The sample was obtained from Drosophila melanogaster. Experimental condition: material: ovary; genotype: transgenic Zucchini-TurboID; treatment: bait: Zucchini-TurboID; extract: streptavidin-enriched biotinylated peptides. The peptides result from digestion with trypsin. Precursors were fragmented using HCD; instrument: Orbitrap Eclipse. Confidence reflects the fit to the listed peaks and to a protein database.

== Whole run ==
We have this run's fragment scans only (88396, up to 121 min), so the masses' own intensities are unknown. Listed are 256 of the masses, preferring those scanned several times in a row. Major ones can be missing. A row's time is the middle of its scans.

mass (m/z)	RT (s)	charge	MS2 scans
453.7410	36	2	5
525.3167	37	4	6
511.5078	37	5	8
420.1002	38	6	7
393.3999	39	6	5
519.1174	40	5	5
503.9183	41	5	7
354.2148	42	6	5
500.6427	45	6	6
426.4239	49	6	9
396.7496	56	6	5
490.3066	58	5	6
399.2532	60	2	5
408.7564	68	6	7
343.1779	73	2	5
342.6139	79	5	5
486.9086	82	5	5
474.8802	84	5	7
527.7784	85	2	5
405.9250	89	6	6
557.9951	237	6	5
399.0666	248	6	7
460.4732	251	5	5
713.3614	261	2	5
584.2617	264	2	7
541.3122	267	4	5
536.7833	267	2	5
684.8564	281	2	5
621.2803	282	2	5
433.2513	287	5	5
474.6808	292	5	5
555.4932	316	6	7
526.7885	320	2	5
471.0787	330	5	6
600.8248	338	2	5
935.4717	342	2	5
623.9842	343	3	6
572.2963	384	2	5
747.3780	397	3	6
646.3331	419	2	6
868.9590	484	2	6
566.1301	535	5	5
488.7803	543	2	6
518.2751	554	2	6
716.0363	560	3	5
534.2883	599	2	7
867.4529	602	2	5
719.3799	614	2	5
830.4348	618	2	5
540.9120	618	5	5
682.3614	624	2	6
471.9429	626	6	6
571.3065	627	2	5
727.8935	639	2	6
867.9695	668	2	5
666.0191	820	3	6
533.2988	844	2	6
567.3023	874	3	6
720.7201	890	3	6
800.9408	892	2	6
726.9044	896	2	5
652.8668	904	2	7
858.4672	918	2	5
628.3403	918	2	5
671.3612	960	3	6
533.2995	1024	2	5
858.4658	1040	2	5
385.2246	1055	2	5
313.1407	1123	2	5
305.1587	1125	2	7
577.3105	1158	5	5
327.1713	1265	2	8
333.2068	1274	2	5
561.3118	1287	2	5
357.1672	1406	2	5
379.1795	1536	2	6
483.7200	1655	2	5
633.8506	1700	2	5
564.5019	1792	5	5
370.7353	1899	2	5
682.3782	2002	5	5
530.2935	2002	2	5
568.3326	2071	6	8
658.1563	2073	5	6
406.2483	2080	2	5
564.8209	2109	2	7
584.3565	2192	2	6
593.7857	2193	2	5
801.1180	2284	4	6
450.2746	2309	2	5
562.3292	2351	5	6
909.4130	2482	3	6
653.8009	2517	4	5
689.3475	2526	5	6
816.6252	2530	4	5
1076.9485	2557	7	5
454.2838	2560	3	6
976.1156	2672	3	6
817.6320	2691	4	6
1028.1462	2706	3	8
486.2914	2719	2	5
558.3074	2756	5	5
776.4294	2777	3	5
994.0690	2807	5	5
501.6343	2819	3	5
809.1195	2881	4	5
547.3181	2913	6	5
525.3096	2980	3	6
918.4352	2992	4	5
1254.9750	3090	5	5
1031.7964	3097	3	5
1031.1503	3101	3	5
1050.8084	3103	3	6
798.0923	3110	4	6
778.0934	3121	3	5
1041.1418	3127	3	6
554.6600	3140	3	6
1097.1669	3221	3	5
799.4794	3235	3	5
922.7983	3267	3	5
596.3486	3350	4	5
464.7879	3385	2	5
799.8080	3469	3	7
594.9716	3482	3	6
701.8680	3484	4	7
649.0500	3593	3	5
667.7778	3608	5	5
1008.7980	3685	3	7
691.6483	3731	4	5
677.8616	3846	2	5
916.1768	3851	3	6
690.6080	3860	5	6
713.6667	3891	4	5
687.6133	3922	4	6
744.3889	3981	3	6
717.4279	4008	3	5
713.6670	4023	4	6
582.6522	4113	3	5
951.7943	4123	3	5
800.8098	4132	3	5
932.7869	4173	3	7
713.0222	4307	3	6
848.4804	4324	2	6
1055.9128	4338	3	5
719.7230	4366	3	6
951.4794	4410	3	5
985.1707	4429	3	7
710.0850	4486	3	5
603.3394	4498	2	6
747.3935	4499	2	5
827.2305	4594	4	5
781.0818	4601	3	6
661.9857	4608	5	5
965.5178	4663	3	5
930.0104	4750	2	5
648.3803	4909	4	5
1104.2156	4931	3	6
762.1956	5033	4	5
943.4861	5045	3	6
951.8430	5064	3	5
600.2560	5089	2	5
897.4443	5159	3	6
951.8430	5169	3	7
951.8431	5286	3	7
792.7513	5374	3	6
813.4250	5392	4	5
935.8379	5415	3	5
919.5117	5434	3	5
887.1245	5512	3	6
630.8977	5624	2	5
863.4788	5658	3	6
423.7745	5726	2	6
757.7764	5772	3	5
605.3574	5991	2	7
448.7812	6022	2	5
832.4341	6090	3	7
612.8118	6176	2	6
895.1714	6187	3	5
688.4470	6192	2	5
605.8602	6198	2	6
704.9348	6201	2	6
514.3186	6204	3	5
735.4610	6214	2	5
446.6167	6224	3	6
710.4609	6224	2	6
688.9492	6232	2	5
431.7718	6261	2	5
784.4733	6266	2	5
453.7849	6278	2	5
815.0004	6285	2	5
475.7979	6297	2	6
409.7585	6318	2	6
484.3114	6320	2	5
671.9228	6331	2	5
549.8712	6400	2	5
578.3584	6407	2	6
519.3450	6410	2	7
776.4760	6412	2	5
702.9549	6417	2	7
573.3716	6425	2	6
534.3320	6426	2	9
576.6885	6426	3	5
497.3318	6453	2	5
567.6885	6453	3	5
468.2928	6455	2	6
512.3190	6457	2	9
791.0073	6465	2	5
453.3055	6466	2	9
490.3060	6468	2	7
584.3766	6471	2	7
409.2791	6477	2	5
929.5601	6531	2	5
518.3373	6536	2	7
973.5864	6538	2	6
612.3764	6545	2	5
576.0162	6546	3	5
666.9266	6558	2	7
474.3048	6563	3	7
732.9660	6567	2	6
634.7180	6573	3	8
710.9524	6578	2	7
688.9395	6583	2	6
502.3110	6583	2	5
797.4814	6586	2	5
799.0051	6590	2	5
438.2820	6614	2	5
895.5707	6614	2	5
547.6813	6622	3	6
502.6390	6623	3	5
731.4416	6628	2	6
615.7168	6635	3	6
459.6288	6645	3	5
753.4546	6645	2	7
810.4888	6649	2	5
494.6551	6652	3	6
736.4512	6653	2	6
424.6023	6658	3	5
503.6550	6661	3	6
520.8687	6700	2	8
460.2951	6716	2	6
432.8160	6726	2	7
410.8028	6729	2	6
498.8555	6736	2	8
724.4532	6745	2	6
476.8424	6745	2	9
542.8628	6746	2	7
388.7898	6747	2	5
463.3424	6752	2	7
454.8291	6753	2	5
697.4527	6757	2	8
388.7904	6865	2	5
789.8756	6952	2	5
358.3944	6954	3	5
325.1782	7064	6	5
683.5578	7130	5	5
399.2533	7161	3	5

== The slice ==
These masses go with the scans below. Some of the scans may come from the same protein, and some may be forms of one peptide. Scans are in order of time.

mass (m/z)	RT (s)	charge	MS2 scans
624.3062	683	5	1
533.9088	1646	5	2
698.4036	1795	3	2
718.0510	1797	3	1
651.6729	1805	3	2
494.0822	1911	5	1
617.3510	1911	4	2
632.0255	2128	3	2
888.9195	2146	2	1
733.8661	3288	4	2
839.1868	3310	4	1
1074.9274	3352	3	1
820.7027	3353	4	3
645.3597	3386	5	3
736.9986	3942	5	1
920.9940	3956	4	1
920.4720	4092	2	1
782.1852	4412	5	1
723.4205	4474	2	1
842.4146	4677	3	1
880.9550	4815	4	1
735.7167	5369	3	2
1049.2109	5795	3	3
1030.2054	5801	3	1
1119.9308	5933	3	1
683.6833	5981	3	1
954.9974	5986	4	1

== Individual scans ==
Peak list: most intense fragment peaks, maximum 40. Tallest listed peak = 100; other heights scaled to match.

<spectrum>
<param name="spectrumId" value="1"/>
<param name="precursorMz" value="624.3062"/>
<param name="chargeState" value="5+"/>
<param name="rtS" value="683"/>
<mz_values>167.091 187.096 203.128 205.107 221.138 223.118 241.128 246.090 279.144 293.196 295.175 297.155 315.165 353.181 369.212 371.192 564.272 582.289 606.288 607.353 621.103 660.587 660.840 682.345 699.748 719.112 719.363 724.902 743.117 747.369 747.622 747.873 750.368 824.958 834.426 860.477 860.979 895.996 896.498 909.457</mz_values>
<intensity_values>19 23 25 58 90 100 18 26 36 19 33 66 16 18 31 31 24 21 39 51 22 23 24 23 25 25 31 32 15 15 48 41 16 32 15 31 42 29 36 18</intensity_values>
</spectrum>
Candidate: MNFSHGSHEYHAATVANVRQAVKNYSAK (highly likely)
Fragment annotation: y16^2 M+1 = 860.98, y17^2 M+1 = 896.50, y15^2 = 824.96, y13^2 = 724.90, y16^2 = 860.48, y17^2 = 896.00, b2 = 246.09, y5-H2O = 564.27, y5 = 582.29, y23^3 = 834.43

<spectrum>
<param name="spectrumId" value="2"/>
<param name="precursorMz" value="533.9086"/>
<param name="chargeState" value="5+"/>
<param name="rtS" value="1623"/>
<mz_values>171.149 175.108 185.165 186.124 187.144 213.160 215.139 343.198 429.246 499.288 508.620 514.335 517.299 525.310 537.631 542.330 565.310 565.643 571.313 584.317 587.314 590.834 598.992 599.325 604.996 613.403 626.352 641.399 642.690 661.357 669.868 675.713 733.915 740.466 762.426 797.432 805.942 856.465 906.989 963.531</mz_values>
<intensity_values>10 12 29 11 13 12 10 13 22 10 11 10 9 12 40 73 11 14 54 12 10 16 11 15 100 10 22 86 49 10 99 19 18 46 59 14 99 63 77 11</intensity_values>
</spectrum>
Candidate: AKASAIVVITTSGKSAFQVSKYRPR (almost certain)
Fragment annotation: y16^3 = 605.00, y14^2 = 805.94, y11^2 = 669.87, b7 = 641.40, y16^2 = 906.99, b6 = 542.33, y15^2 = 856.47, y13^2 = 762.43, y15^3 = 571.31, y17^3 = 642.69, b8 = 740.47, y14^3 = 537.63, internal IV-CO = 185.17, b5 = 429.25, y10^2 = 626.35, y18^3 = 675.71, y12^2 = 733.92, y9^2 = 590.83, y14-NH3^2 = 797.43, internal ASAI = 343.20, internal IT-CO = 187.14, internal IV = 213.16, internal GK = 186.12, y17^2 = 963.53, y13^3 = 508.62, a6 = 514.34, internal IT = 215.14, a7 = 613.40, y11-NH3^2 = 661.36, y8^2 = 517.30

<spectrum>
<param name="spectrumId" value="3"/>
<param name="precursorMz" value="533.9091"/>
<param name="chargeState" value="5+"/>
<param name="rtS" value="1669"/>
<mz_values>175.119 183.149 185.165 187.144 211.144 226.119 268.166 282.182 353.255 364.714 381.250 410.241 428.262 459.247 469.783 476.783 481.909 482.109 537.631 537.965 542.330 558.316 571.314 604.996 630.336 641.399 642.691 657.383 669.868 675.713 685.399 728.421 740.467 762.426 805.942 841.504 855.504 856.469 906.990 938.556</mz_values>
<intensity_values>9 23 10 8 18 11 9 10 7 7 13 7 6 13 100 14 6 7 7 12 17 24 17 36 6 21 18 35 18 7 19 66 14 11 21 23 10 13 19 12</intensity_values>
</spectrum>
Same precursor as scan 2. Shared peaks include that scan's y14^2, y14^3, y15^2, y15^3, y16^2, y16^3, y17^3 and y18^3.
Candidate: AKASAIVVITTSGKSAFQVSKYRPR (highly likely)
Fragment annotation: y16^3 = 605.00, b7 = 641.40, y14^2 = 805.94, y16^2 = 906.99, y17^3 = 642.69, y11^2 = 669.87, b6 = 542.33, y15^3 = 571.31, b8 = 740.47, y15^2 = 856.47, y14^3 M+1 = 537.97, y13^2 = 762.43, y1 = 175.12, y14^3 = 537.63, y18^3 = 675.71
Probably co-isolated: GAPLAVVHFR [z=2] - b3 = 226.12, b5 = 410.24, y3 = 459.25, y4 = 558.32, y5 = 657.38, y6 = 728.42, y7 = 841.50, y8 = 938.56

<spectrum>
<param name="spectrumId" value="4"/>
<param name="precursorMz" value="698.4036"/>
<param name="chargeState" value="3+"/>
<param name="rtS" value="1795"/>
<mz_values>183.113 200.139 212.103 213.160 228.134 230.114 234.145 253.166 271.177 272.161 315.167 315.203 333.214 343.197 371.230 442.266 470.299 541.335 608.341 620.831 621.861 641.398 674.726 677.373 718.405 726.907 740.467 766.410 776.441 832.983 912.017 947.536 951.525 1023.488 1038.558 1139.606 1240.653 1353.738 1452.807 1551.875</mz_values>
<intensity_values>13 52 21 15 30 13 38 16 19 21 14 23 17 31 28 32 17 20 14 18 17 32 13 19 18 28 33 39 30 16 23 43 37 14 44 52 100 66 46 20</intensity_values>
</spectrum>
Compared with scan 2, the neutral mass is about 572.32 Da lighter. Shared peaks include that scan's b7 and b8. Moved by the same mass, divided by the ion's charge: scan 2's y16^2 to 620.83 (y12^2 here), y17^2 to 677.37 (y13^2 here).
Candidate: AKASAIVVITTSGKSAFQVSK (almost certain)
Fragment annotation: y12 = 1240.65, y13 = 1353.74, b2 = 200.14, y11 = 1139.61, y14 = 1452.81, y10 = 1038.56, y19^2 = 947.54, y7 = 766.41, y2 = 234.15, y9 = 951.53, b8 = 740.47, b7 = 641.40, internal ASAI = 343.20, y15^2 = 776.44, internal QV = 228.13, y14^2 = 726.91, internal SAIV = 371.23, y18^2 = 912.02, y3-H2O = 315.20, internal ASA-H2O = 212.10, internal SAI = 272.16, y15 = 1551.88, y13^2 = 677.37, b3 = 271.18, y12^2 = 620.83, y3 = 333.21, y16^2 = 832.98, b3-H2O = 253.17, internal IV = 213.16, y5 = 608.34, internal QVS = 315.17, y20^3 = 674.73, b2-NH3 = 183.11, internal ASA = 230.11

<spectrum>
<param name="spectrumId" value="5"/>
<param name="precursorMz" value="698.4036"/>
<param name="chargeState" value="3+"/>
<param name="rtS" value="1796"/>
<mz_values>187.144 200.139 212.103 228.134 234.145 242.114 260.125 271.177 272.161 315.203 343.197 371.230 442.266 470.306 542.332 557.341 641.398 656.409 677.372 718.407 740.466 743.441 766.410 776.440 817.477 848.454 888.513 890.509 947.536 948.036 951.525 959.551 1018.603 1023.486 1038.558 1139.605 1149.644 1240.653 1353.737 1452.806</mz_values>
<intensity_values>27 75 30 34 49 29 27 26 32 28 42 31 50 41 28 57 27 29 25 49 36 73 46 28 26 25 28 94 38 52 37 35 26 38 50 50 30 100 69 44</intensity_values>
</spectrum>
Same precursor as scan 4 and at about the same time. Recurring here: scan 4's y10, y11, y12, y13, y13^2, y14, y15^2 and y19^2.
Candidate: AKASAIVVITTSGKSAFQVSK (almost certain)
Fragment annotation: y12 = 1240.65, b2 = 200.14, b16^2 = 743.44, y13 = 1353.74, y19^2 M+1 = 948.04, y11 = 1139.61, y10 = 1038.56, y2 = 234.15, y7 = 766.41, y14 = 1452.81, internal ASAI = 343.20, y19^2 = 947.54, y9 = 951.53, b8 = 740.47, internal QV = 228.13, internal SAI = 272.16, internal SAIV = 371.23, y15^2 = 776.44, b6 = 542.33, y3-H2O = 315.20, b7 = 641.40, b3 = 271.18, y13^2 = 677.37
Probably co-isolated: TGTITTFKDAHNMKVMKFSVSPVVR [z=4] - b3 = 260.13, y4 = 470.31, y5 = 557.34, y6 = 656.41, y8 = 890.51, y9 = 1018.60, y10 = 1149.64

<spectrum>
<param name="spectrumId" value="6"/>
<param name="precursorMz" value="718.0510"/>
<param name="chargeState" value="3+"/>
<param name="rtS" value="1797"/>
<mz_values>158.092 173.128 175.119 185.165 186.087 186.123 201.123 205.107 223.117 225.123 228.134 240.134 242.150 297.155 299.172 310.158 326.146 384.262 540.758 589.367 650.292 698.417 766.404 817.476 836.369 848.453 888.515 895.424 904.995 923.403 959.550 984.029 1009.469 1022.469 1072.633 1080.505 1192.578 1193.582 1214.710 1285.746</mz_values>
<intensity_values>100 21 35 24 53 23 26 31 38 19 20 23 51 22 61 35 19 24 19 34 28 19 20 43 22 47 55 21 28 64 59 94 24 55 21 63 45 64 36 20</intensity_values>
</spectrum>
Candidate: (cam)-GAGTIDASHAAAIAAVEAATKAK (less likely)
Fragment annotation: a2 = 158.09, y21^2 = 984.03, b13 = 1193.58, b12 = 1080.51, y10 = 959.55, y9 = 888.52, b2 = 186.09, internal AAV = 242.15, y18^2 = 848.45, y8 = 817.48, y13 = 1214.71, y6 = 589.37, y19^2 = 905.00, y2-NH3 = 201.12, b11 = 1009.47, y11 = 1072.63, y14 = 1285.75, b4-H2O = 326.15, b12^2 = 540.76

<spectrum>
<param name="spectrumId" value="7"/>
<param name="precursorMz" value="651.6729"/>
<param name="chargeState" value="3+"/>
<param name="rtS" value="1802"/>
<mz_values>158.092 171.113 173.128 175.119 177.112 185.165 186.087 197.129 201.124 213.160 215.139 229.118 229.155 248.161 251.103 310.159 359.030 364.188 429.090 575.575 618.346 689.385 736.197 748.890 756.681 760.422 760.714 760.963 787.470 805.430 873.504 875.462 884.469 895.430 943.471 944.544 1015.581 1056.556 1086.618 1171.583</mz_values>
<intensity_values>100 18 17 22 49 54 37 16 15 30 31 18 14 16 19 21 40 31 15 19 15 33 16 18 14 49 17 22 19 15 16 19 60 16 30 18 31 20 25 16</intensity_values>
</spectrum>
Candidate: (cam)-GAGTIDASHAAAIAAVEAATK (more likely than not)
Fragment annotation: a2 = 158.09, y19^2 = 884.47, y8 = 760.42, b2 = 186.09, y7 = 689.39, y11 = 1015.58, internal TI = 215.14, y12 = 1086.62, y19-H2O^2 = 875.46, y16^2 = 748.89, internal AV = 171.11, y10 = 944.54, internal ID = 229.12, internal TI-H2O = 197.13, y2 = 248.16, y9 = 873.50, y17^2 = 805.43, y6 = 618.35, internal ID-CO = 201.12

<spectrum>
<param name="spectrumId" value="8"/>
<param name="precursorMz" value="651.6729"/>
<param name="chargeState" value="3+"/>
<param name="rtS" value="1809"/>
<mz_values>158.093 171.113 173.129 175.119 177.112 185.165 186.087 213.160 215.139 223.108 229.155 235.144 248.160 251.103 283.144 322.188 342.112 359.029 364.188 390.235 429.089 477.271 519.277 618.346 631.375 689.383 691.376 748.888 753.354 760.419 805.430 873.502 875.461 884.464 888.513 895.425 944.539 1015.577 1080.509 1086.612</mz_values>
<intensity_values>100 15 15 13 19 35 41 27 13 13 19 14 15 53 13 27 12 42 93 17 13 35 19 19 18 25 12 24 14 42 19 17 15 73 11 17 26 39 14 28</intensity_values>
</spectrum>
Candidate: (cam)-GAGTIDASHAAAIAAVEAATK (more likely than not)
Fragment annotation: a2 = 158.09, y19^2 = 884.46, y8 = 760.42, b2 = 186.09, y11 = 1015.58, y12 = 1086.61, y10 = 944.54, y7 = 689.38, y16^2 = 748.89, y5 = 519.28, y17^2 = 805.43, y6 = 618.35, y4 = 390.24, y9 = 873.50, y2 = 248.16, internal AV = 171.11, y19-H2O^2 = 875.46, b12 = 1080.51, internal TI = 215.14, y15^2 = 691.38

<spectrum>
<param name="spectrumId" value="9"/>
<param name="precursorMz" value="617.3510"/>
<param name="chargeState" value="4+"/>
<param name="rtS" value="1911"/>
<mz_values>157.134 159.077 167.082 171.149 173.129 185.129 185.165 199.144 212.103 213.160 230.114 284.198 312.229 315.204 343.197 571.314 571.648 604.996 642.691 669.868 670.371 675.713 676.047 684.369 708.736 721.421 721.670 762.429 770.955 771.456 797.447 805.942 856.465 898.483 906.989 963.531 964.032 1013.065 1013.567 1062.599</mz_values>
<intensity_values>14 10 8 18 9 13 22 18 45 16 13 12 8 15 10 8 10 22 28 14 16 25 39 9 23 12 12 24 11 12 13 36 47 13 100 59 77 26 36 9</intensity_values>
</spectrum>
Compared with scan 2, this peptide measures about 199.13 Da lighter. The peaks in common include that scan's y14^2, y15^2, y15^3, y16^2, y16^3, y17^2, y17^3 and y18^3. Shifted by that mass: that scan's b5 to 230.11 (b3 here), b6 to 343.20 (b4 here).
Candidate: ASAIVVITTSGKSAFQVSKYRPR (highly likely)
Fragment annotation: y16^2 = 906.99, y17^2 M+1 = 964.03, y17^2 = 963.53, y15^2 = 856.47, b3-H2O = 212.10, y18^3 M+1 = 676.05, y18^2 M+1 = 1013.57, y14^2 = 805.94, y17^3 = 642.69, y18^2 = 1013.07, y18^3 = 675.71, y13^2 = 762.43, y19^3 = 708.74, internal IV-CO = 185.17, y16^3 = 605.00, internal VV = 199.14, internal VV-CO = 171.15, y11^2 M+1 = 670.37, internal IV = 213.16, a4 = 315.20, y11^2 = 669.87, internal AI-CO = 157.13, b3 = 230.11, internal AI = 185.13, y16-NH3^2 = 898.48, internal AIV = 284.20, b2 = 159.08, b4 = 343.20, y15^3 M+1 = 571.65, y19^2 = 1062.60, internal IVV = 312.23, y15^3 = 571.31

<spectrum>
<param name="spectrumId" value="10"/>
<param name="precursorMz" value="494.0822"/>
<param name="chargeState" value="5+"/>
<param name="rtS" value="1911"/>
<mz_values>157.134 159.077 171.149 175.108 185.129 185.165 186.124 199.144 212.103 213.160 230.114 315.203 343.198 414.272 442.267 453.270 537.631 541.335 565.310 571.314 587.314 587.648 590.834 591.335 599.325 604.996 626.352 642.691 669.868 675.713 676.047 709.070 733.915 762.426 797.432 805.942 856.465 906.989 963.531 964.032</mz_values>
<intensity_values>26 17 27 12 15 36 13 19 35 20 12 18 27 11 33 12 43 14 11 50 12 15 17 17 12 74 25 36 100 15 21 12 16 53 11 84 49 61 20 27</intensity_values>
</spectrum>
Same neutral mass as scan 9, in a different charge state and at about the same time. Shared peaks include scan 9's y14^2, y15^2, y15^3, y16^2, y16^3, y17^2, y17^3 and y18^3.
Candidate: ASAIVVITTSGKSAFQVSKYRPR (almost certain)
Fragment annotation: y11^2 = 669.87, y14^2 = 805.94, y16^3 = 605.00, y16^2 = 906.99, y13^2 = 762.43, y15^3 = 571.31, y15^2 = 856.47, y14^3 = 537.63, internal IV-CO = 185.17, y17^3 = 642.69, b3-H2O = 212.10, b5 = 442.27, y17^2 M+1 = 964.03, b4 = 343.20, internal VV-CO = 171.15, internal AI-CO = 157.13, y10^2 = 626.35, y18^3 M+1 = 676.05, y17^2 = 963.53, internal IV = 213.16, internal VV = 199.14, a4 = 315.20, b2 = 159.08, y4 = 591.34, y9^2 = 590.83, y12^2 = 733.92, y18^3 = 675.71, internal AI = 185.13, b6 = 541.34, internal GK = 186.12, y7^2 = 453.27, b3 = 230.11, y14-NH3^2 = 797.43, a5 = 414.27

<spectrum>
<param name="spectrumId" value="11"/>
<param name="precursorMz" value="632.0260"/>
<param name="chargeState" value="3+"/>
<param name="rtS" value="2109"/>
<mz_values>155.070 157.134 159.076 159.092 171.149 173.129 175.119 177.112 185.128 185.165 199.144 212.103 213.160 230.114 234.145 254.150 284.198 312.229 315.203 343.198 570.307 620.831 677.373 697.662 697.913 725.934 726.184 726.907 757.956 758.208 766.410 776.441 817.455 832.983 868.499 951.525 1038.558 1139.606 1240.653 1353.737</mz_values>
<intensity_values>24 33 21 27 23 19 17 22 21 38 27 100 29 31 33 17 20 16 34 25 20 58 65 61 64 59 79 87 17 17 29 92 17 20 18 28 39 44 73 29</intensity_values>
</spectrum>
Compared with scan 4, this peptide measures about 199.13 Da lighter. The peaks in common include that scan's y11, y12, y12^2, y13, y13^2, y14^2, y15^2 and y16^2.
Candidate: ASAIVVITTSGKSAFQVSK (almost certain)
Fragment annotation: b3-H2O = 212.10, y15^2 = 776.44, y14^2 = 726.91, y12 = 1240.65, y13^2 = 677.37, y12^2 = 620.83, y11 = 1139.61, y10 = 1038.56, internal IV-CO = 185.17, y3-H2O = 315.20, y2 = 234.15, internal AI-CO = 157.13, b3 = 230.11, y7 = 766.41, y13 = 1353.74, internal IV = 213.16, y9 = 951.53, internal VV = 199.14, b4 = 343.20, internal VV-CO = 171.15, internal AI = 185.13, b2 = 159.08, y16^2 = 832.98, y11^2 = 570.31, internal AIV = 284.20, y17^2 = 868.50, internal IVV = 312.23

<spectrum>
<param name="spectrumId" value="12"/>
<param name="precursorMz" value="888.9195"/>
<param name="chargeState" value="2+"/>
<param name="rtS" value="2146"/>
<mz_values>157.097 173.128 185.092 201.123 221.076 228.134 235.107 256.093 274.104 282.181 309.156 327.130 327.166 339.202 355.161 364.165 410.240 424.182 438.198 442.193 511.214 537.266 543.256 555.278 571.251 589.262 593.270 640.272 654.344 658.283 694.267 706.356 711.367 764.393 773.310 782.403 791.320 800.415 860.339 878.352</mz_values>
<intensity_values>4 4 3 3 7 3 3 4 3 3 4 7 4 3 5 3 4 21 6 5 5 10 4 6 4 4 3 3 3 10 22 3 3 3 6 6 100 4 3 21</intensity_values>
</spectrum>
Candidate: EGSVSIVGAVSPPGGDFSD (highly likely)
Fragment annotation: y8 = 791.32, y7 = 694.27, y9 = 878.35, internal PPGGD = 424.18, y2 = 221.08, internal PGGD = 327.13, b9-H2O = 782.40, b6-H2O = 555.28, y8-H2O = 773.31, b5-H2O = 442.19, b4-H2O = 355.16, internal PPGG = 309.16, internal PPGGDF = 571.25, internal VG = 157.10, b9 = 800.42, internal SI-CO = 173.13, b3-H2O = 256.09, internal FS = 235.11, internal SP = 185.09, b7-H2O = 654.34, y9-H2O = 860.34, b8-H2O = 711.37, internal SI = 201.12, internal VGA = 228.13, b3 = 274.10

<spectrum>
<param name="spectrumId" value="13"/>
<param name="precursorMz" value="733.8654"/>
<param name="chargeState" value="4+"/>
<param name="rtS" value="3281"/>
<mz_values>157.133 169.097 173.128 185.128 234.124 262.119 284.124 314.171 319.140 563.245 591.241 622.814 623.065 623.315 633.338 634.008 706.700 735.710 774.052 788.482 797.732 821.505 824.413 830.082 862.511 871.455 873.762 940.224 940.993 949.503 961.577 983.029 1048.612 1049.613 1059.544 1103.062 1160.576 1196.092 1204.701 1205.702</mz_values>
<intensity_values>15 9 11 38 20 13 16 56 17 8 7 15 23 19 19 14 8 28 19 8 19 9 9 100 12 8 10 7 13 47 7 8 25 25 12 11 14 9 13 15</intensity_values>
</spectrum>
Candidate: LAEMPADSGYPAYLGARLASFYERAGR (highly likely)
Fragment annotation: y23^3 = 830.08, b3 = 314.17, y17^2 = 949.50, b2 = 185.13, y20^3 = 735.71, y21^3 = 774.05, y22^3 = 797.73, y17^3 = 633.34, internal PAD = 284.12, a2 = 157.13, y21^2 = 1160.58, y17-NH3^2 = 940.99, y19^2 = 1059.54, y20^2 = 1103.06, y24^3 = 873.76, y22^2 = 1196.09, internal PA = 169.10, y19^3 = 706.70, internal PADSGY = 591.24

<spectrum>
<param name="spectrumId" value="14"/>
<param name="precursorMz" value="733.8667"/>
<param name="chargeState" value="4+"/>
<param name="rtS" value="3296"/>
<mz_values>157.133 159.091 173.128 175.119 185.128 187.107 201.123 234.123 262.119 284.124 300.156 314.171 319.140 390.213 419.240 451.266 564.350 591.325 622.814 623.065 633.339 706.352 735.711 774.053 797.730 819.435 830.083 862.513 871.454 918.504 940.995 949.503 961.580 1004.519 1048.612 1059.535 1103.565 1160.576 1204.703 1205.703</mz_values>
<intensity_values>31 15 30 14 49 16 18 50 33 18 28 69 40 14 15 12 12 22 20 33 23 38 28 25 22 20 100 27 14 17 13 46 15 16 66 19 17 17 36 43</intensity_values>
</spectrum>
The same precursor as scan 13 and at about the same time. Shared peaks include scan 13's b3, y17^2, y17^3, y20^3, y21^2, y21^3, y22^3 and y23^3.
Candidate: LAEMPADSGYPAYLGARLASFYERAGR (highly likely)
Fragment annotation: y23^3 = 830.08, b3 = 314.17, b2 = 185.13, y17^2 = 949.50, a2 = 157.13, y20^3 = 735.71, y7^3 = 300.16, y21^3 = 774.05, y17^3 = 633.34, y22^3 = 797.73, internal PAD = 284.12, y21^2 = 1160.58, y1 = 175.12, y17-NH3^2 = 941.00
Probably co-isolated: IADVVYNASNNELVRTKTLVKNSIVVIDATPFR [z=5] - y3 = 419.24, y5 = 591.33, y6 = 706.35, y7 = 819.44, y8 = 918.50

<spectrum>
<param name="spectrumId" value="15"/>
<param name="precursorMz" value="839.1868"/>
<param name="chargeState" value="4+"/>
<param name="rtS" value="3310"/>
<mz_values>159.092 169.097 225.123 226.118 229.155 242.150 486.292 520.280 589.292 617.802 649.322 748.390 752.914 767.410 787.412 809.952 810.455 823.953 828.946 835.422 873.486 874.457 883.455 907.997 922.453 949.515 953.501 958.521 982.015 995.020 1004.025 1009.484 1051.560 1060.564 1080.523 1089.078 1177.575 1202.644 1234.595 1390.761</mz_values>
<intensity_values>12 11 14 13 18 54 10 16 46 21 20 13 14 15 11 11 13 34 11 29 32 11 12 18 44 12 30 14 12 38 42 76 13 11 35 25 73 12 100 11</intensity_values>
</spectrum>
Candidate: LQFDSPVPHVRLSGIVC(cam)TIGPASSSVEMLEK (almost certain)
Fragment annotation: y12 = 1234.60, y9 = 1009.48, y11 = 1177.58, b2 = 242.15, y11^2 = 589.29, y8 = 922.45, b18^2 = 1004.03, b18-H2O^2 = 995.02, y10 = 1080.52, b15^2 = 823.95, b16^2 = 873.49, b17^2 = 953.50, y7 = 835.42, b20^2 = 1089.08, y12^2 = 617.80, y5 = 649.32, y4 = 520.28, b14^2 = 767.41, b2-NH3 = 225.12, b19-H2O^2 = 1051.56, internal GPA = 226.12, y6 = 748.39, b19^2 = 1060.56, internal PA = 169.10

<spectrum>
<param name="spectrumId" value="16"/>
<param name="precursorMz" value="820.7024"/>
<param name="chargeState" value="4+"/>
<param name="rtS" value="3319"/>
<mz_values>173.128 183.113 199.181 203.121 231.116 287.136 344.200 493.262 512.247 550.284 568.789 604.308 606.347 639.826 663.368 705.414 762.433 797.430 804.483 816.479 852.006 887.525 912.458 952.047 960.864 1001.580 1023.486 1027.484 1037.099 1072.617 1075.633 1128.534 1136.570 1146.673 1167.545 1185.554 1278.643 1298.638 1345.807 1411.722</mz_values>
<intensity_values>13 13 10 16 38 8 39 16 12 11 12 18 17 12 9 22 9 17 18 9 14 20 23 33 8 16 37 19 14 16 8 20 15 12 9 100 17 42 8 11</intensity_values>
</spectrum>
Candidate: GAGTIDASHAAAIAAVEAATK(cam)AKASAIVVITTSGK (more likely than not); alternatively GAGTIDASHAAAIAAVEAATKAK(cam)ASAIVVITTSGK (less likely)
Fragment annotation (first sequence): b12 = 1023.49, y19^2 = 952.05, y7 = 705.41, y18^2 = 887.53, y8 = 804.48, b14^2 = 604.31, y6 = 606.35, b15 = 1278.64, y22^2 = 1072.62, y20^2 = 1001.58, y5 = 493.26, b13 = 1136.57, y17^2 = 852.01, y21^2 = 1037.10, b13^2 = 568.79, b12^2 = 512.25, y12 = 1146.67, b15^2 = 639.83, b4 = 287.14, y11 = 1075.63, y30^3 = 960.86, y14 = 1345.81

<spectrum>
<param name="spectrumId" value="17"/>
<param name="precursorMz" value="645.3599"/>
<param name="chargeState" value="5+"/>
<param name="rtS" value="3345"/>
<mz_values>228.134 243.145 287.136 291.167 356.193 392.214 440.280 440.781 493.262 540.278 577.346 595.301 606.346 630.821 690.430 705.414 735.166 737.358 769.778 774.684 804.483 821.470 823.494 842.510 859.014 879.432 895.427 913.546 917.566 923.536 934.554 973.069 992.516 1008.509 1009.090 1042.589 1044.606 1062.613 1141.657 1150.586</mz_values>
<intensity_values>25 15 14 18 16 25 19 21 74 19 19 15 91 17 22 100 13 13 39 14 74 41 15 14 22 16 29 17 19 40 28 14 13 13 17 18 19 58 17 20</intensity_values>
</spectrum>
Candidate: GAGTIDASHAAAIAAVEAATKAKASAIVVITTSGK (highly likely)
Fragment annotation: y7 = 705.41, y6 = 606.35, y5 = 493.26, y8 = 804.48, y19^2 = 923.54, y4 = 392.21, y18^2 = 859.01, y9 = 917.57, y3 = 291.17, b15-H2O^2 = 630.82, y17^2 = 823.49, b14-H2O^2 = 595.30, y20^2 = 973.07, b4 = 287.14
Probably co-isolated: VQQLMIVVFGR [z=2] - b2 = 228.13, b3 = 356.19, y5 = 577.35, y6 = 690.43, y7 = 821.47, y8 = 934.55, y9 = 1062.61

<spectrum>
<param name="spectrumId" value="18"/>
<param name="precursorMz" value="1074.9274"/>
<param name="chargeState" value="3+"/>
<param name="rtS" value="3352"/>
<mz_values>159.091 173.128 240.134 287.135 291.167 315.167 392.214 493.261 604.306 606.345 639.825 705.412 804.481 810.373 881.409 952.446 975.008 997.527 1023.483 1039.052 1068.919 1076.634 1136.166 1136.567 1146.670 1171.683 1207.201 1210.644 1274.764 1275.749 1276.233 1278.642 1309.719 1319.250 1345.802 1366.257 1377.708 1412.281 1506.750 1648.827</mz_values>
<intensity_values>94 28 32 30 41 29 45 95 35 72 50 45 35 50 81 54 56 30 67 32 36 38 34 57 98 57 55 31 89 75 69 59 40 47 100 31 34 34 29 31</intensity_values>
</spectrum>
Same neutral mass as scan 17, at another charge and at about the same time. The peaks in common include scan 17's b4, y3, y4, y5, y6, y7 and y8.
Candidate: GAGTIDASHAAAIAAVEAATKAKASAIVVITTSGK (almost certain)
Fragment annotation: y14 = 1345.80, y12 = 1146.67, y5 = 493.26, y13 = 1274.76, b10 = 881.41, y6 = 606.35, b12 = 1023.48, b15 = 1278.64, y25^2 = 1171.68, b13 = 1136.57, b22^2 = 975.01, y26^2 = 1207.20, b11 = 952.45, b15^2 = 639.83, b9 = 810.37, y28^2 = 1319.25, y7 = 705.41, y4 = 392.21, y3 = 291.17, precursor-H2O^3 = 1068.92, b14^2 = 604.31, y8 = 804.48, b16 = 1377.71, y24^2 = 1136.17, y30^2 = 1412.28, b23^2 = 1039.05, b19 = 1648.83, b4 = 287.14, b17 = 1506.75

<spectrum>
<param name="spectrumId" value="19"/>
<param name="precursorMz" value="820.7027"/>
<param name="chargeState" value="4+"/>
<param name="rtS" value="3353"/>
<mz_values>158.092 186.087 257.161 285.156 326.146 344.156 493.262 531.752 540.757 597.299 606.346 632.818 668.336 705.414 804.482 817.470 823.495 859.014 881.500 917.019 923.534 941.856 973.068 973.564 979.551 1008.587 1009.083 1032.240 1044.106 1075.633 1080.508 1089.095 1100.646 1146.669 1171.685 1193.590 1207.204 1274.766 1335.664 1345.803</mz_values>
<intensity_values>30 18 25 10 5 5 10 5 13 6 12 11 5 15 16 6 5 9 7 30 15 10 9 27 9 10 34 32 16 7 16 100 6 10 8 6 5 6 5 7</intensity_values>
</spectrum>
Compared with scan 17, the neutral mass is about 57.02 Da heavier. The peaks in common include that scan's y5, y6, y7, y8, y17^2, y18^2, y19^2 and y20^2. Shifted by that mass: that scan's b4 to 344.16.
Candidate: (cam)-GAGTIDASHAAAIAAVEAATKAKASAIVVITTSGK (about even)
Fragment annotation: y33^3 = 1032.24, a2 = 158.09, b2 = 186.09, y8 = 804.48, b12 = 1080.51, y22^2 = 1044.11, y7 = 705.41, y19^2 = 923.53, b12^2 = 540.76, y6 = 606.35, b14^2 = 632.82, y5 = 493.26, y30^3 = 941.86, y12 = 1146.67, y21^2 = 1008.59, y20^2 = 973.07, y31^3 = 979.55, y18^2 = 859.01, y25^2 = 1171.69, y14 = 1345.80, y11 = 1075.63, b13^2 = 597.30, y13 = 1274.77, b13 = 1193.59, y23^2 = 1100.65, b4 = 344.16, b12-H2O^2 = 531.75, b4-H2O = 326.15, b15^2 = 668.34, y26^2 = 1207.20, b15 = 1335.66, y17^2 = 823.50

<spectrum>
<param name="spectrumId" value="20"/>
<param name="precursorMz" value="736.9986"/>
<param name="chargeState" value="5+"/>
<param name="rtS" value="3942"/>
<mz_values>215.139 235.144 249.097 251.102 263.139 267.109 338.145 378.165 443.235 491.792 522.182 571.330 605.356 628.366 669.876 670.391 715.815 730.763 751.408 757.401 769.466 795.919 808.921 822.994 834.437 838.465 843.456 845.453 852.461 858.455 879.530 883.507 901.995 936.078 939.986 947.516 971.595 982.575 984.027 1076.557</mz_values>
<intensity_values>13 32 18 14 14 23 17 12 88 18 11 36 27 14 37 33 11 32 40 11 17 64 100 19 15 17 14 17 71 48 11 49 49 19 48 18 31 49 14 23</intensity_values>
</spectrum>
Candidate: LTTNKEFLEKGSLEIVYVDYENIVNVVKPGNR (almost certain)
Fragment annotation: y14^2 = 808.92, y4 = 443.24, b15^2 = 852.46, b14^2 = 795.92, b16^2 = 902.00, y9 = 982.58, y8 = 883.51, y15^2 = 858.46, y16^2 = 939.99, y13^2 = 751.41, y12^2 = 669.88, y5 = 571.33, internal VY-CO = 235.14, y11^2 = 605.36, b9 = 1076.56, y9^2 = 491.79, b8 = 947.52, y7 = 769.47, b7 = 834.44, b15-H2O^2 = 843.46, internal VY = 263.14, b2 = 215.14, internal YVD = 378.17, internal DYEN = 522.18

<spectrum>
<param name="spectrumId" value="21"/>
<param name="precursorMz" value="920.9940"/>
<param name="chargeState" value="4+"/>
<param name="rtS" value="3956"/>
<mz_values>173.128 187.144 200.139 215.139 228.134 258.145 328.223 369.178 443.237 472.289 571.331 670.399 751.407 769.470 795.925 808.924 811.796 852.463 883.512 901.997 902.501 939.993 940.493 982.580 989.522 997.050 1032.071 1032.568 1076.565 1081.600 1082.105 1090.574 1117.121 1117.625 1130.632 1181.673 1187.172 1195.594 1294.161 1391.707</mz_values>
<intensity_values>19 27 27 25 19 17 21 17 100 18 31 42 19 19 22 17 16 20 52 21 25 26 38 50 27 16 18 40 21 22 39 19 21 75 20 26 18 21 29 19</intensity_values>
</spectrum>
Same neutral mass as scan 20, at another charge and at about the same time. Recurring here: that scan's y4, y5, y7, y8, y9, y13^2, y14^2 and y16^2.
Candidate: LTTNKEFLEKGSLEIVYVDYENIVNVVKPGNR (highly likely)
Fragment annotation: y4 = 443.24, y8 = 883.51, y9 = 982.58, y6 = 670.40, y16^2 M+1 = 940.49, y5 = 571.33, a2 = 187.14, internal NI-CO = 200.14, y17^2 = 989.52, y16^2 = 939.99, b16^2 M+1 = 902.50, b2 = 215.14, b14^2 = 795.93, b9 = 1076.57, b16^2 = 902.00, b15^2 = 852.46, internal NI = 228.13, b19^2 = 1090.57, y13^2 = 751.41, y7 = 769.47, y14^2 = 808.92, internal KE = 258.15

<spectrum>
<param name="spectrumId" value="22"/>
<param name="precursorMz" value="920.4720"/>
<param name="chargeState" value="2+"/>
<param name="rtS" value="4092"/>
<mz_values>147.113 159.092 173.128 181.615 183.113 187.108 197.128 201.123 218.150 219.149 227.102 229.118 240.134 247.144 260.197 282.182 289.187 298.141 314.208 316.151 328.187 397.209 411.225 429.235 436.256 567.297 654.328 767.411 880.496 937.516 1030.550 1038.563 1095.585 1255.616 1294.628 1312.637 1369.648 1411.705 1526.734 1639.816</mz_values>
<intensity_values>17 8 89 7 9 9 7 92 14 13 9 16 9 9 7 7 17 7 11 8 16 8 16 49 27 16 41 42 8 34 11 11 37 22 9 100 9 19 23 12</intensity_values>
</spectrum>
Candidate: TVLDVGC(cam)GTGILSMFAAK (almost certain)
Fragment annotation: y13 = 1312.64, b2 = 201.12, a2 = 173.13, b4 = 429.24, y7 = 767.41, y6 = 654.33, y11 = 1095.59, y9 = 937.52, y4 = 436.26, y15 = 1526.73, y12 = 1255.62, y14 = 1411.71, y1 = 147.11, y3 = 289.19, b4-H2O = 411.23, internal VLD = 328.19, internal LD = 229.12, y5 = 567.30, y2 = 218.15, y16 = 1639.82, y10 = 1038.56, b3 = 314.21, b2-H2O = 183.11, y13-H2O = 1294.63, y8 = 880.50

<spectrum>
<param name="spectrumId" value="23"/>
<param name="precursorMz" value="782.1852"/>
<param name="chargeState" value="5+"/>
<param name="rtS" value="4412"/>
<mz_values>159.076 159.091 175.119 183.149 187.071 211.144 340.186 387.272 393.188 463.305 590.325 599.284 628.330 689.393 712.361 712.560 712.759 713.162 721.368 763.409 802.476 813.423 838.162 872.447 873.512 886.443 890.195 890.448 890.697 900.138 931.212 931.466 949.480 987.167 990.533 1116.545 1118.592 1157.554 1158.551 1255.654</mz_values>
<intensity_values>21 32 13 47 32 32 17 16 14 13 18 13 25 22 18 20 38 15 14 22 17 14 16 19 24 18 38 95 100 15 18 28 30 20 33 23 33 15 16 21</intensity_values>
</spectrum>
Candidate: GEYPLEC(cam)VLTMAKTC(cam)KEAEAALWHQNLFNDLVR (highly likely)
Fragment annotation: y8 = 990.53, y9 = 1118.59, immonium W = 159.09, b2 = 187.07, y24^3 = 949.48, y10^2 = 628.33, y28^3 = 1116.55, y6 = 763.41, y10 = 1255.65, a2 = 159.08, y25^3 = 987.17, y11-H2O^2 = 712.36, internal PLE = 340.19, y3 = 387.27, y11^2 = 721.37, y13^2 = 813.42, internal PLEC(cam)V = 599.28, y1 = 175.12

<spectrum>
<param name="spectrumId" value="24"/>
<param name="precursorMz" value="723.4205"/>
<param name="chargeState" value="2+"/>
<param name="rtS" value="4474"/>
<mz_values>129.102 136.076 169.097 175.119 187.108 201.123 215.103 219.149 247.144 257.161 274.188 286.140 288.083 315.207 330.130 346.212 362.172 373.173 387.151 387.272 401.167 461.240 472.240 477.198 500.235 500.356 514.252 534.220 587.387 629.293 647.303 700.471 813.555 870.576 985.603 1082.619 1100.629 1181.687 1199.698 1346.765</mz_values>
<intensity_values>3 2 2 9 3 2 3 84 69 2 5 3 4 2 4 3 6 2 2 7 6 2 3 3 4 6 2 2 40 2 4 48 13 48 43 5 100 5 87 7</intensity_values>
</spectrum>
Candidate: VFVDDGLISLIVR (almost certain)
Fragment annotation: y10 = 1100.63, y11 = 1199.70, a2 = 219.15, b2 = 247.14, y8 = 870.58, y6 = 700.47, y9 = 985.60, y5 = 587.39, y7 = 813.56, y1 = 175.12, y12 = 1346.77, y3 = 387.27, y4 = 500.36, internal FVD = 362.17, internal DDGL = 401.17, y2 = 274.19, y10-H2O = 1082.62, y11-H2O = 1181.69, internal VDD = 330.13, internal DDG = 288.08, internal DGL = 286.14, internal FVDD = 477.20, b3 = 346.21, internal VD = 215.10, internal VD-CO = 187.11, y2-NH3 = 257.16, internal VDDG = 387.15, b4 = 461.24, internal IS = 201.12

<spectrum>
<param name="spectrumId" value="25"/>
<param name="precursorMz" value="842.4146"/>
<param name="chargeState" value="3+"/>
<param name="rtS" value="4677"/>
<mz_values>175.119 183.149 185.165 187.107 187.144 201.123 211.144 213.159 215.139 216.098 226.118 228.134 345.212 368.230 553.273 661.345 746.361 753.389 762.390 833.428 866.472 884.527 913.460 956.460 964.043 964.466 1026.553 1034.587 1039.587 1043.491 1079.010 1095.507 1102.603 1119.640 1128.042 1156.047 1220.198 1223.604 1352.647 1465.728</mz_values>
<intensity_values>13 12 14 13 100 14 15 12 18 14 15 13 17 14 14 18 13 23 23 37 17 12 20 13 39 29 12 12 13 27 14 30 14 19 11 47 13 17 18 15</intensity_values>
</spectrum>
Candidate: TIGPASSSVEMLEKMMATGMNIAR (almost certain)
Fragment annotation: a2 = 187.14, y22^2 = 1156.05, y8 = 833.43, y10 = 1095.51, y9 = 964.47, y19^2 = 1043.49, y7 = 762.39, b2 = 215.14, y6 = 661.35, y12 = 1352.65, y11 = 1223.60, internal GPA = 226.12, y13 = 1465.73, y20^2 = 1079.01, y17^2 = 956.46, y1 = 175.12, internal NI = 228.13, internal SV = 187.11

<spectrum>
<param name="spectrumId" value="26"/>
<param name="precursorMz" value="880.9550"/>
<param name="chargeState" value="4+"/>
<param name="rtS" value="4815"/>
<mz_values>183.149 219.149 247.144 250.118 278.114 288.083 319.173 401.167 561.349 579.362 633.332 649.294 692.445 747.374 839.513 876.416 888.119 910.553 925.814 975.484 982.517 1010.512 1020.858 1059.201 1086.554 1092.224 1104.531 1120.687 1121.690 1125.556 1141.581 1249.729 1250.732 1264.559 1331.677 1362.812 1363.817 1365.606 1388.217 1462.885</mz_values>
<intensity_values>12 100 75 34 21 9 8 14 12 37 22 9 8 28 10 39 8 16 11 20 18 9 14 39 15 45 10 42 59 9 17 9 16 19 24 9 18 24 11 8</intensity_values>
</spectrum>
Candidate: VFVDDGLISLIVREVGKDSLTC(cam)EVENGGSLGSR (highly likely)
Fragment annotation: a2 = 219.15, b2 = 247.14, y31^3 = 1092.22, y9 = 876.42, y30^3 = 1059.20, y8 = 747.37, y13 = 1365.61, y25^2 = 1331.68, y7 = 633.33, y10 = 975.48, y12 = 1264.56, y29^3 = 1020.86, internal DDGL = 401.17, y26^2 = 1388.22, y26^3 = 925.81, y11 = 1104.53, internal DDG = 288.08, y25^3 = 888.12, y3 = 319.17
Probably co-isolated: NYSGNISISLQVLEPIAFIPVHVK [z=3] - b2 = 278.11, y5 = 579.36, b6 = 649.29, y6 = 692.45, y7 = 839.51, y8 = 910.55, y10 = 1120.69, y11 = 1249.73, y12 = 1362.81

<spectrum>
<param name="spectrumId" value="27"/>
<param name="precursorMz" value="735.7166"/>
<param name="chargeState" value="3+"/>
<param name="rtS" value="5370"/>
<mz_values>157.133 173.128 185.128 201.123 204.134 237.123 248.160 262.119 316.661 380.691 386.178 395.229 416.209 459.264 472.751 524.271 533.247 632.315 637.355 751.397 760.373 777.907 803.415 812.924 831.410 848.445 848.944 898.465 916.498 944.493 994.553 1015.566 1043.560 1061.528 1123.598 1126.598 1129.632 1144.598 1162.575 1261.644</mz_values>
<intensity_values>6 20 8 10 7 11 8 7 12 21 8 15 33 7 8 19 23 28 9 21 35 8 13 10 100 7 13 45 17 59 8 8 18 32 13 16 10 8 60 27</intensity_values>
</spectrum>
Candidate: RNDFVQALVTYFNIEFTK (almost certain)
Fragment annotation: b7 = 831.41, y9 = 1162.58, b8 = 944.49, y7 = 898.47, b6 = 760.37, b7^2 = 416.21, y8 = 1061.53, b5 = 632.32, y10 = 1261.64, b4 = 533.25, y6 = 751.40, b6^2 = 380.69, internal VT-CO = 173.13, y4 = 524.27, b9 = 1043.56, a8 = 916.50, b10-H2O = 1126.60, y3 = 395.23, a7 = 803.42, b5^2 = 316.66, internal VT = 201.12, y5 = 637.36, y2 = 248.16, a9 = 1015.57, b8^2 = 472.75, internal AL = 185.13, b3 = 386.18, internal FN = 262.12, internal AL-CO = 157.13

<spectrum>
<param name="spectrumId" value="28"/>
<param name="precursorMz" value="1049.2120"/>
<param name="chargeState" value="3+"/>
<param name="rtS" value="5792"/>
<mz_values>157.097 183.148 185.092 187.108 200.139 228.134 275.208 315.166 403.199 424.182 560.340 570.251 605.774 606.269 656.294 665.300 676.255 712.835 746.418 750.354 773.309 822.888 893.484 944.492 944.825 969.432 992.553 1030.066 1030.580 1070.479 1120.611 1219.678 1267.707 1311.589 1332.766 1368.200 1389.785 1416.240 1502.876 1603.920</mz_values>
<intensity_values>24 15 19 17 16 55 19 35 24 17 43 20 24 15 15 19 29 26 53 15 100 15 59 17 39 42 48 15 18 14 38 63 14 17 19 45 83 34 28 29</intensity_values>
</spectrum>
Candidate: GAVSPPGGDFSDPVTSATLGIVQVFWGLDKK (highly likely)
Fragment annotation: y12 = 1389.79, y10 = 1219.68, y7 = 893.48, b3 = 228.13, y6 = 746.42, y8 = 992.55, y5 = 560.34, y9 = 1120.61, b4 = 315.17, y27^2 = 1416.24, y14 = 1603.92, y13 = 1502.88, internal SP-CO = 157.10, internal SP = 185.09, y11 = 1332.77, y2 = 275.21, internal PPGGD = 424.18, y3-NH3^2 = 187.11, a3 = 200.14

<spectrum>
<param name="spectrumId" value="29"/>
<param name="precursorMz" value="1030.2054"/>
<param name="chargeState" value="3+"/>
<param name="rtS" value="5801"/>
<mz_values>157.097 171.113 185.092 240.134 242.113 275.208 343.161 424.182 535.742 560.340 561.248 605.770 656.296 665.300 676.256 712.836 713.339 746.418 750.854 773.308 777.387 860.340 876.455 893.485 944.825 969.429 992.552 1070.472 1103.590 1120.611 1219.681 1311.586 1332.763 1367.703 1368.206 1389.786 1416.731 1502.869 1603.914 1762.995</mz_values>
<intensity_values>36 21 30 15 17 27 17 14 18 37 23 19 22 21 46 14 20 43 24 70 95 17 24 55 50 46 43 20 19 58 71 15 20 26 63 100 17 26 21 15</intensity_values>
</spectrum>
Against scan 28, this peptide measures about 57.02 Da lighter. Recurring here: scan 28's y7, y8, y9, y10, y11, y12, y13 and y14. Moved by the same mass: scan 28's b3 to 171.11 (b2 here).
Candidate: AVSPPGGDFSDPVTSATLGIVQVFWGLDKK (highly likely)
Fragment annotation: y12 = 1389.79, y10 = 1219.68, y26^2 M+1 = 1368.21, y9 = 1120.61, y7 = 893.49, y8 = 992.55, y6 = 746.42, y5 = 560.34, internal SP-CO = 157.10, internal SP = 185.09, y2 = 275.21, y13 = 1502.87, y26^2 = 1367.70, y7-NH3 = 876.46, b2 = 171.11, y14 = 1603.91, y11 = 1332.76, y9-NH3 = 1103.59, b3-H2O = 240.13, internal PPGGD = 424.18

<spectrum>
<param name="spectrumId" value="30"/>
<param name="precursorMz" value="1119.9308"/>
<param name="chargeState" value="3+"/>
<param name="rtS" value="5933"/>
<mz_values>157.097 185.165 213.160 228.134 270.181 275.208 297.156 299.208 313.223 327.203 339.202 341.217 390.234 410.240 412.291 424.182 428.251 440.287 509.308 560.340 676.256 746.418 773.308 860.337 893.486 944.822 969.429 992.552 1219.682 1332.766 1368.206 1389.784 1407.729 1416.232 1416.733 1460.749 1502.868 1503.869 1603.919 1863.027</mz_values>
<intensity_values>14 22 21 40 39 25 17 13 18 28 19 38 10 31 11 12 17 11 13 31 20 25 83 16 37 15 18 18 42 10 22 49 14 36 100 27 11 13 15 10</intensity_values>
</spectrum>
Against scan 28, the neutral mass is about 212.16 Da heavier. The peaks in common include that scan's y7, y8, y10, y11, y12, y13, y14 and y27^2. Shifted by that mass: scan 28's b3 to 440.29 (b5 here).
Candidate: IVGAVSPPGGDFSDPVTSATLGIVQVFWGLDKK (almost certain)
Fragment annotation: y27^2 M+1 = 1416.73, y12 = 1389.78, y10 = 1219.68, internal VQ = 228.13, b3 = 270.18, b4 = 341.22, y7 = 893.49, y27^2 = 1416.23, y5 = 560.34, internal VQV = 327.20, y2 = 275.21, y6 = 746.42, a2 = 185.17, b2 = 213.16, a4 = 313.22, y8 = 992.55, y14 = 1603.92, internal VG = 157.10, y27-NH3^2 = 1407.73, y13 M+1 = 1503.87, b6-H2O = 509.31, internal PPGGD = 424.18, y13 = 1502.87, b5 = 440.29, a5 = 412.29, y3 = 390.23, y11 = 1332.77, y17 = 1863.03

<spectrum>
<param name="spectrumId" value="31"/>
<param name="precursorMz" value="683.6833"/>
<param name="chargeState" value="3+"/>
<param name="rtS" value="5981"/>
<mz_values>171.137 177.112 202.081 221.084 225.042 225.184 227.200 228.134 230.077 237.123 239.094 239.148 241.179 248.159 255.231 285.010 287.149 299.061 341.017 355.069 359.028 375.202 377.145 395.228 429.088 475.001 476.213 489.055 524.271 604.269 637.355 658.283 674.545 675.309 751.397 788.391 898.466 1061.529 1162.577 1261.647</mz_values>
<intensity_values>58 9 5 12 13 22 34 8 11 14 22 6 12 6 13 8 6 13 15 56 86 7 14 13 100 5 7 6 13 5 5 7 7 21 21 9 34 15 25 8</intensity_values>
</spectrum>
Relative to scan 27, this peptide measures about 156.10 Da lighter. The peaks in common include that scan's y3, y4, y5, y6, y7, y8, y9 and y10. Shifted by that mass: scan 27's b3 to 230.08 (b2 here), b4 to 377.15 (b3 here), b5 to 476.21 (b4 here), b6 to 604.27 (b5 here), b7 to 675.31 (b6 here).
Candidate: NDFVQALVTYFNIEFTK (almost certain)
Fragment annotation: y7 = 898.47, y9 = 1162.58, y6 = 751.40, b6 = 675.31, y8 = 1061.53, b3 = 377.15, y3 = 395.23, y4 = 524.27, b2 = 230.08, b7 = 788.39, y10 = 1261.65, internal FVQ = 375.20, b4 = 476.21, b6-NH3 = 658.28, y2 = 248.16, y5 = 637.36, a2 = 202.08, b5 = 604.27

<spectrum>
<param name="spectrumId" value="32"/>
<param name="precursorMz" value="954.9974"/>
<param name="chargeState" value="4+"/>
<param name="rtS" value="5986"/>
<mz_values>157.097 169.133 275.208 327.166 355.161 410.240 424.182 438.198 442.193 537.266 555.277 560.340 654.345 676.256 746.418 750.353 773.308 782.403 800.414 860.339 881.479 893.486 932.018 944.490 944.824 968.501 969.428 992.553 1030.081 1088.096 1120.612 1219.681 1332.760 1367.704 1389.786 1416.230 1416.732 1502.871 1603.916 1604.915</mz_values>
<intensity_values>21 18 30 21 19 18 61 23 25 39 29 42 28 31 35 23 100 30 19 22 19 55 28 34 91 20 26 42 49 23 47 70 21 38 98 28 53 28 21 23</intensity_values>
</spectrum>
Compared with scan 30, this peptide measures about 459.19 Da heavier. Shared peaks include scan 30's y7, y8, y10, y11, y12, y13, y14 and y27^2. Shifted by that mass: that scan's b4 to 800.41 (b9 here).
Candidate: EGSVSIVGAVSPPGGDFSDPVTSATLGIVQVFWGLDKK (highly likely)
Fragment annotation: y12 = 1389.79, y27^3 M+1 = 944.82, y10 = 1219.68, internal PPGGD = 424.18, y7 = 893.49, y27^2 M+1 = 1416.73, y19^2 = 1030.08, y9 = 1120.61, y8 = 992.55, y5 = 560.34, y26^2 = 1367.70, y6 = 746.42, y27^3 = 944.49, b9-H2O = 782.40, y2 = 275.21, b6-H2O = 555.28, b7-H2O = 654.35, y17^2 = 932.02, y13 = 1502.87, y27^2 = 1416.23, b5-H2O = 442.19, y14 M+1 = 1604.92, y14 = 1603.92, y11 = 1332.76, internal VG = 157.10, b11-H2O = 968.50, b9 = 800.41, b4-H2O = 355.16

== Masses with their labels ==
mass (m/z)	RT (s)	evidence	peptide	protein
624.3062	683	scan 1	MNFSHGSHEYHAATVANVRQAVKNYSAK	Pyk
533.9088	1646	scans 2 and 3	AKASAIVVITTSGKSAFQVSKYRPR	Pyk
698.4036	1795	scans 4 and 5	AKASAIVVITTSGKSAFQVSK	Pyk
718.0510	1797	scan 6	(cam)-GAGTIDASHAAAIAAVEAATKAK (only a guess)	Pyk, if the peptide is right
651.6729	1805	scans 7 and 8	(cam)-GAGTIDASHAAAIAAVEAATK (uncertain)	Pyk, if the peptide is right
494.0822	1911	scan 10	ASAIVVITTSGKSAFQVSKYRPR	Pyk
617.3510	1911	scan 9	ASAIVVITTSGKSAFQVSKYRPR	Pyk
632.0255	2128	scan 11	ASAIVVITTSGKSAFQVSK	Pyk
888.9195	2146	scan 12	EGSVSIVGAVSPPGGDFSD	Vha68-2 (or a close relative)
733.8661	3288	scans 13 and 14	LAEMPADSGYPAYLGARLASFYERAGR	Vha68-2
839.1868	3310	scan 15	LQFDSPVPHVRLSGIVC(cam)TIGPASSSVEMLEK	Pyk
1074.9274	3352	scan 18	GAGTIDASHAAAIAAVEAATKAKASAIVVITTSGK	Pyk
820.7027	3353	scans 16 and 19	GAGTIDASHAAAIAAVEAATK(cam)AKASAIVVITTSGK (uncertain)	Pyk, if the peptide is right
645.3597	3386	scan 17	GAGTIDASHAAAIAAVEAATKAKASAIVVITTSGK	Pyk
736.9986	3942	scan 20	LTTNKEFLEKGSLEIVYVDYENIVNVVKPGNR	Pyk
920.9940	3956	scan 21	LTTNKEFLEKGSLEIVYVDYENIVNVVKPGNR	Pyk
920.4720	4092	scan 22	TVLDVGC(cam)GTGILSMFAAK	type I protein arginine methyltransferase (C0MJ37)
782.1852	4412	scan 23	GEYPLEC(cam)VLTMAKTC(cam)KEAEAALWHQNLFNDLVR	Pyk
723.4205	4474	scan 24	VFVDDGLISLIVR	Pyk
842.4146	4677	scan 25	TIGPASSSVEMLEKMMATGMNIAR	Pyk
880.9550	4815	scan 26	VFVDDGLISLIVREVGKDSLTC(cam)EVENGGSLGSR	Pyk
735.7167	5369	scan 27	RNDFVQALVTYFNIEFTK	type I protein arginine methyltransferase (C0MJ37)
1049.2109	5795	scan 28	GAVSPPGGDFSDPVTSATLGIVQVFWGLDKK	Vha68-2 (or a close relative)
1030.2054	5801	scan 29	AVSPPGGDFSDPVTSATLGIVQVFWGLDKK	Vha68-2 (or a close relative)
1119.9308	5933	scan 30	IVGAVSPPGGDFSDPVTSATLGIVQVFWGLDKK	Vha68-2 (or a close relative)
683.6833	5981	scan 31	NDFVQALVTYFNIEFTK	type I protein arginine methyltransferase (C0MJ37)
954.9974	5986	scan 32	EGSVSIVGAVSPPGGDFSDPVTSATLGIVQVFWGLDKK	Vha68-2 (or a close relative)

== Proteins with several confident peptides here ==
- Scans 1, 2, 3, 4, 5, 9, 10, 11, 15, 17, 18, 20, 21, 23, 24, 25 and 26: 12 peptides of Pyruvate kinase (Pyk, O62619). These scans cover residues 36-104, 145-209 and 371-449 of its 533 residues. Scans 6, 7, 8, 16 and 19 may belong here too.
- Scans 12, 13, 14, 28, 29, 30 and 32: 6 peptides of V-type proton ATPase catalytic subunit A isoform 2 (Vha68-2, Q27331). These scans cover residues 362-388 and 398-435 of its 614 residues. 5 of the peptides could also come from a close relative.
- Scans 22, 27 and 31: 3 peptides of type I protein arginine methyltransferase (CG6554, C0MJ37). These scans cover residues 94-111 and 282-299 of its 376 residues.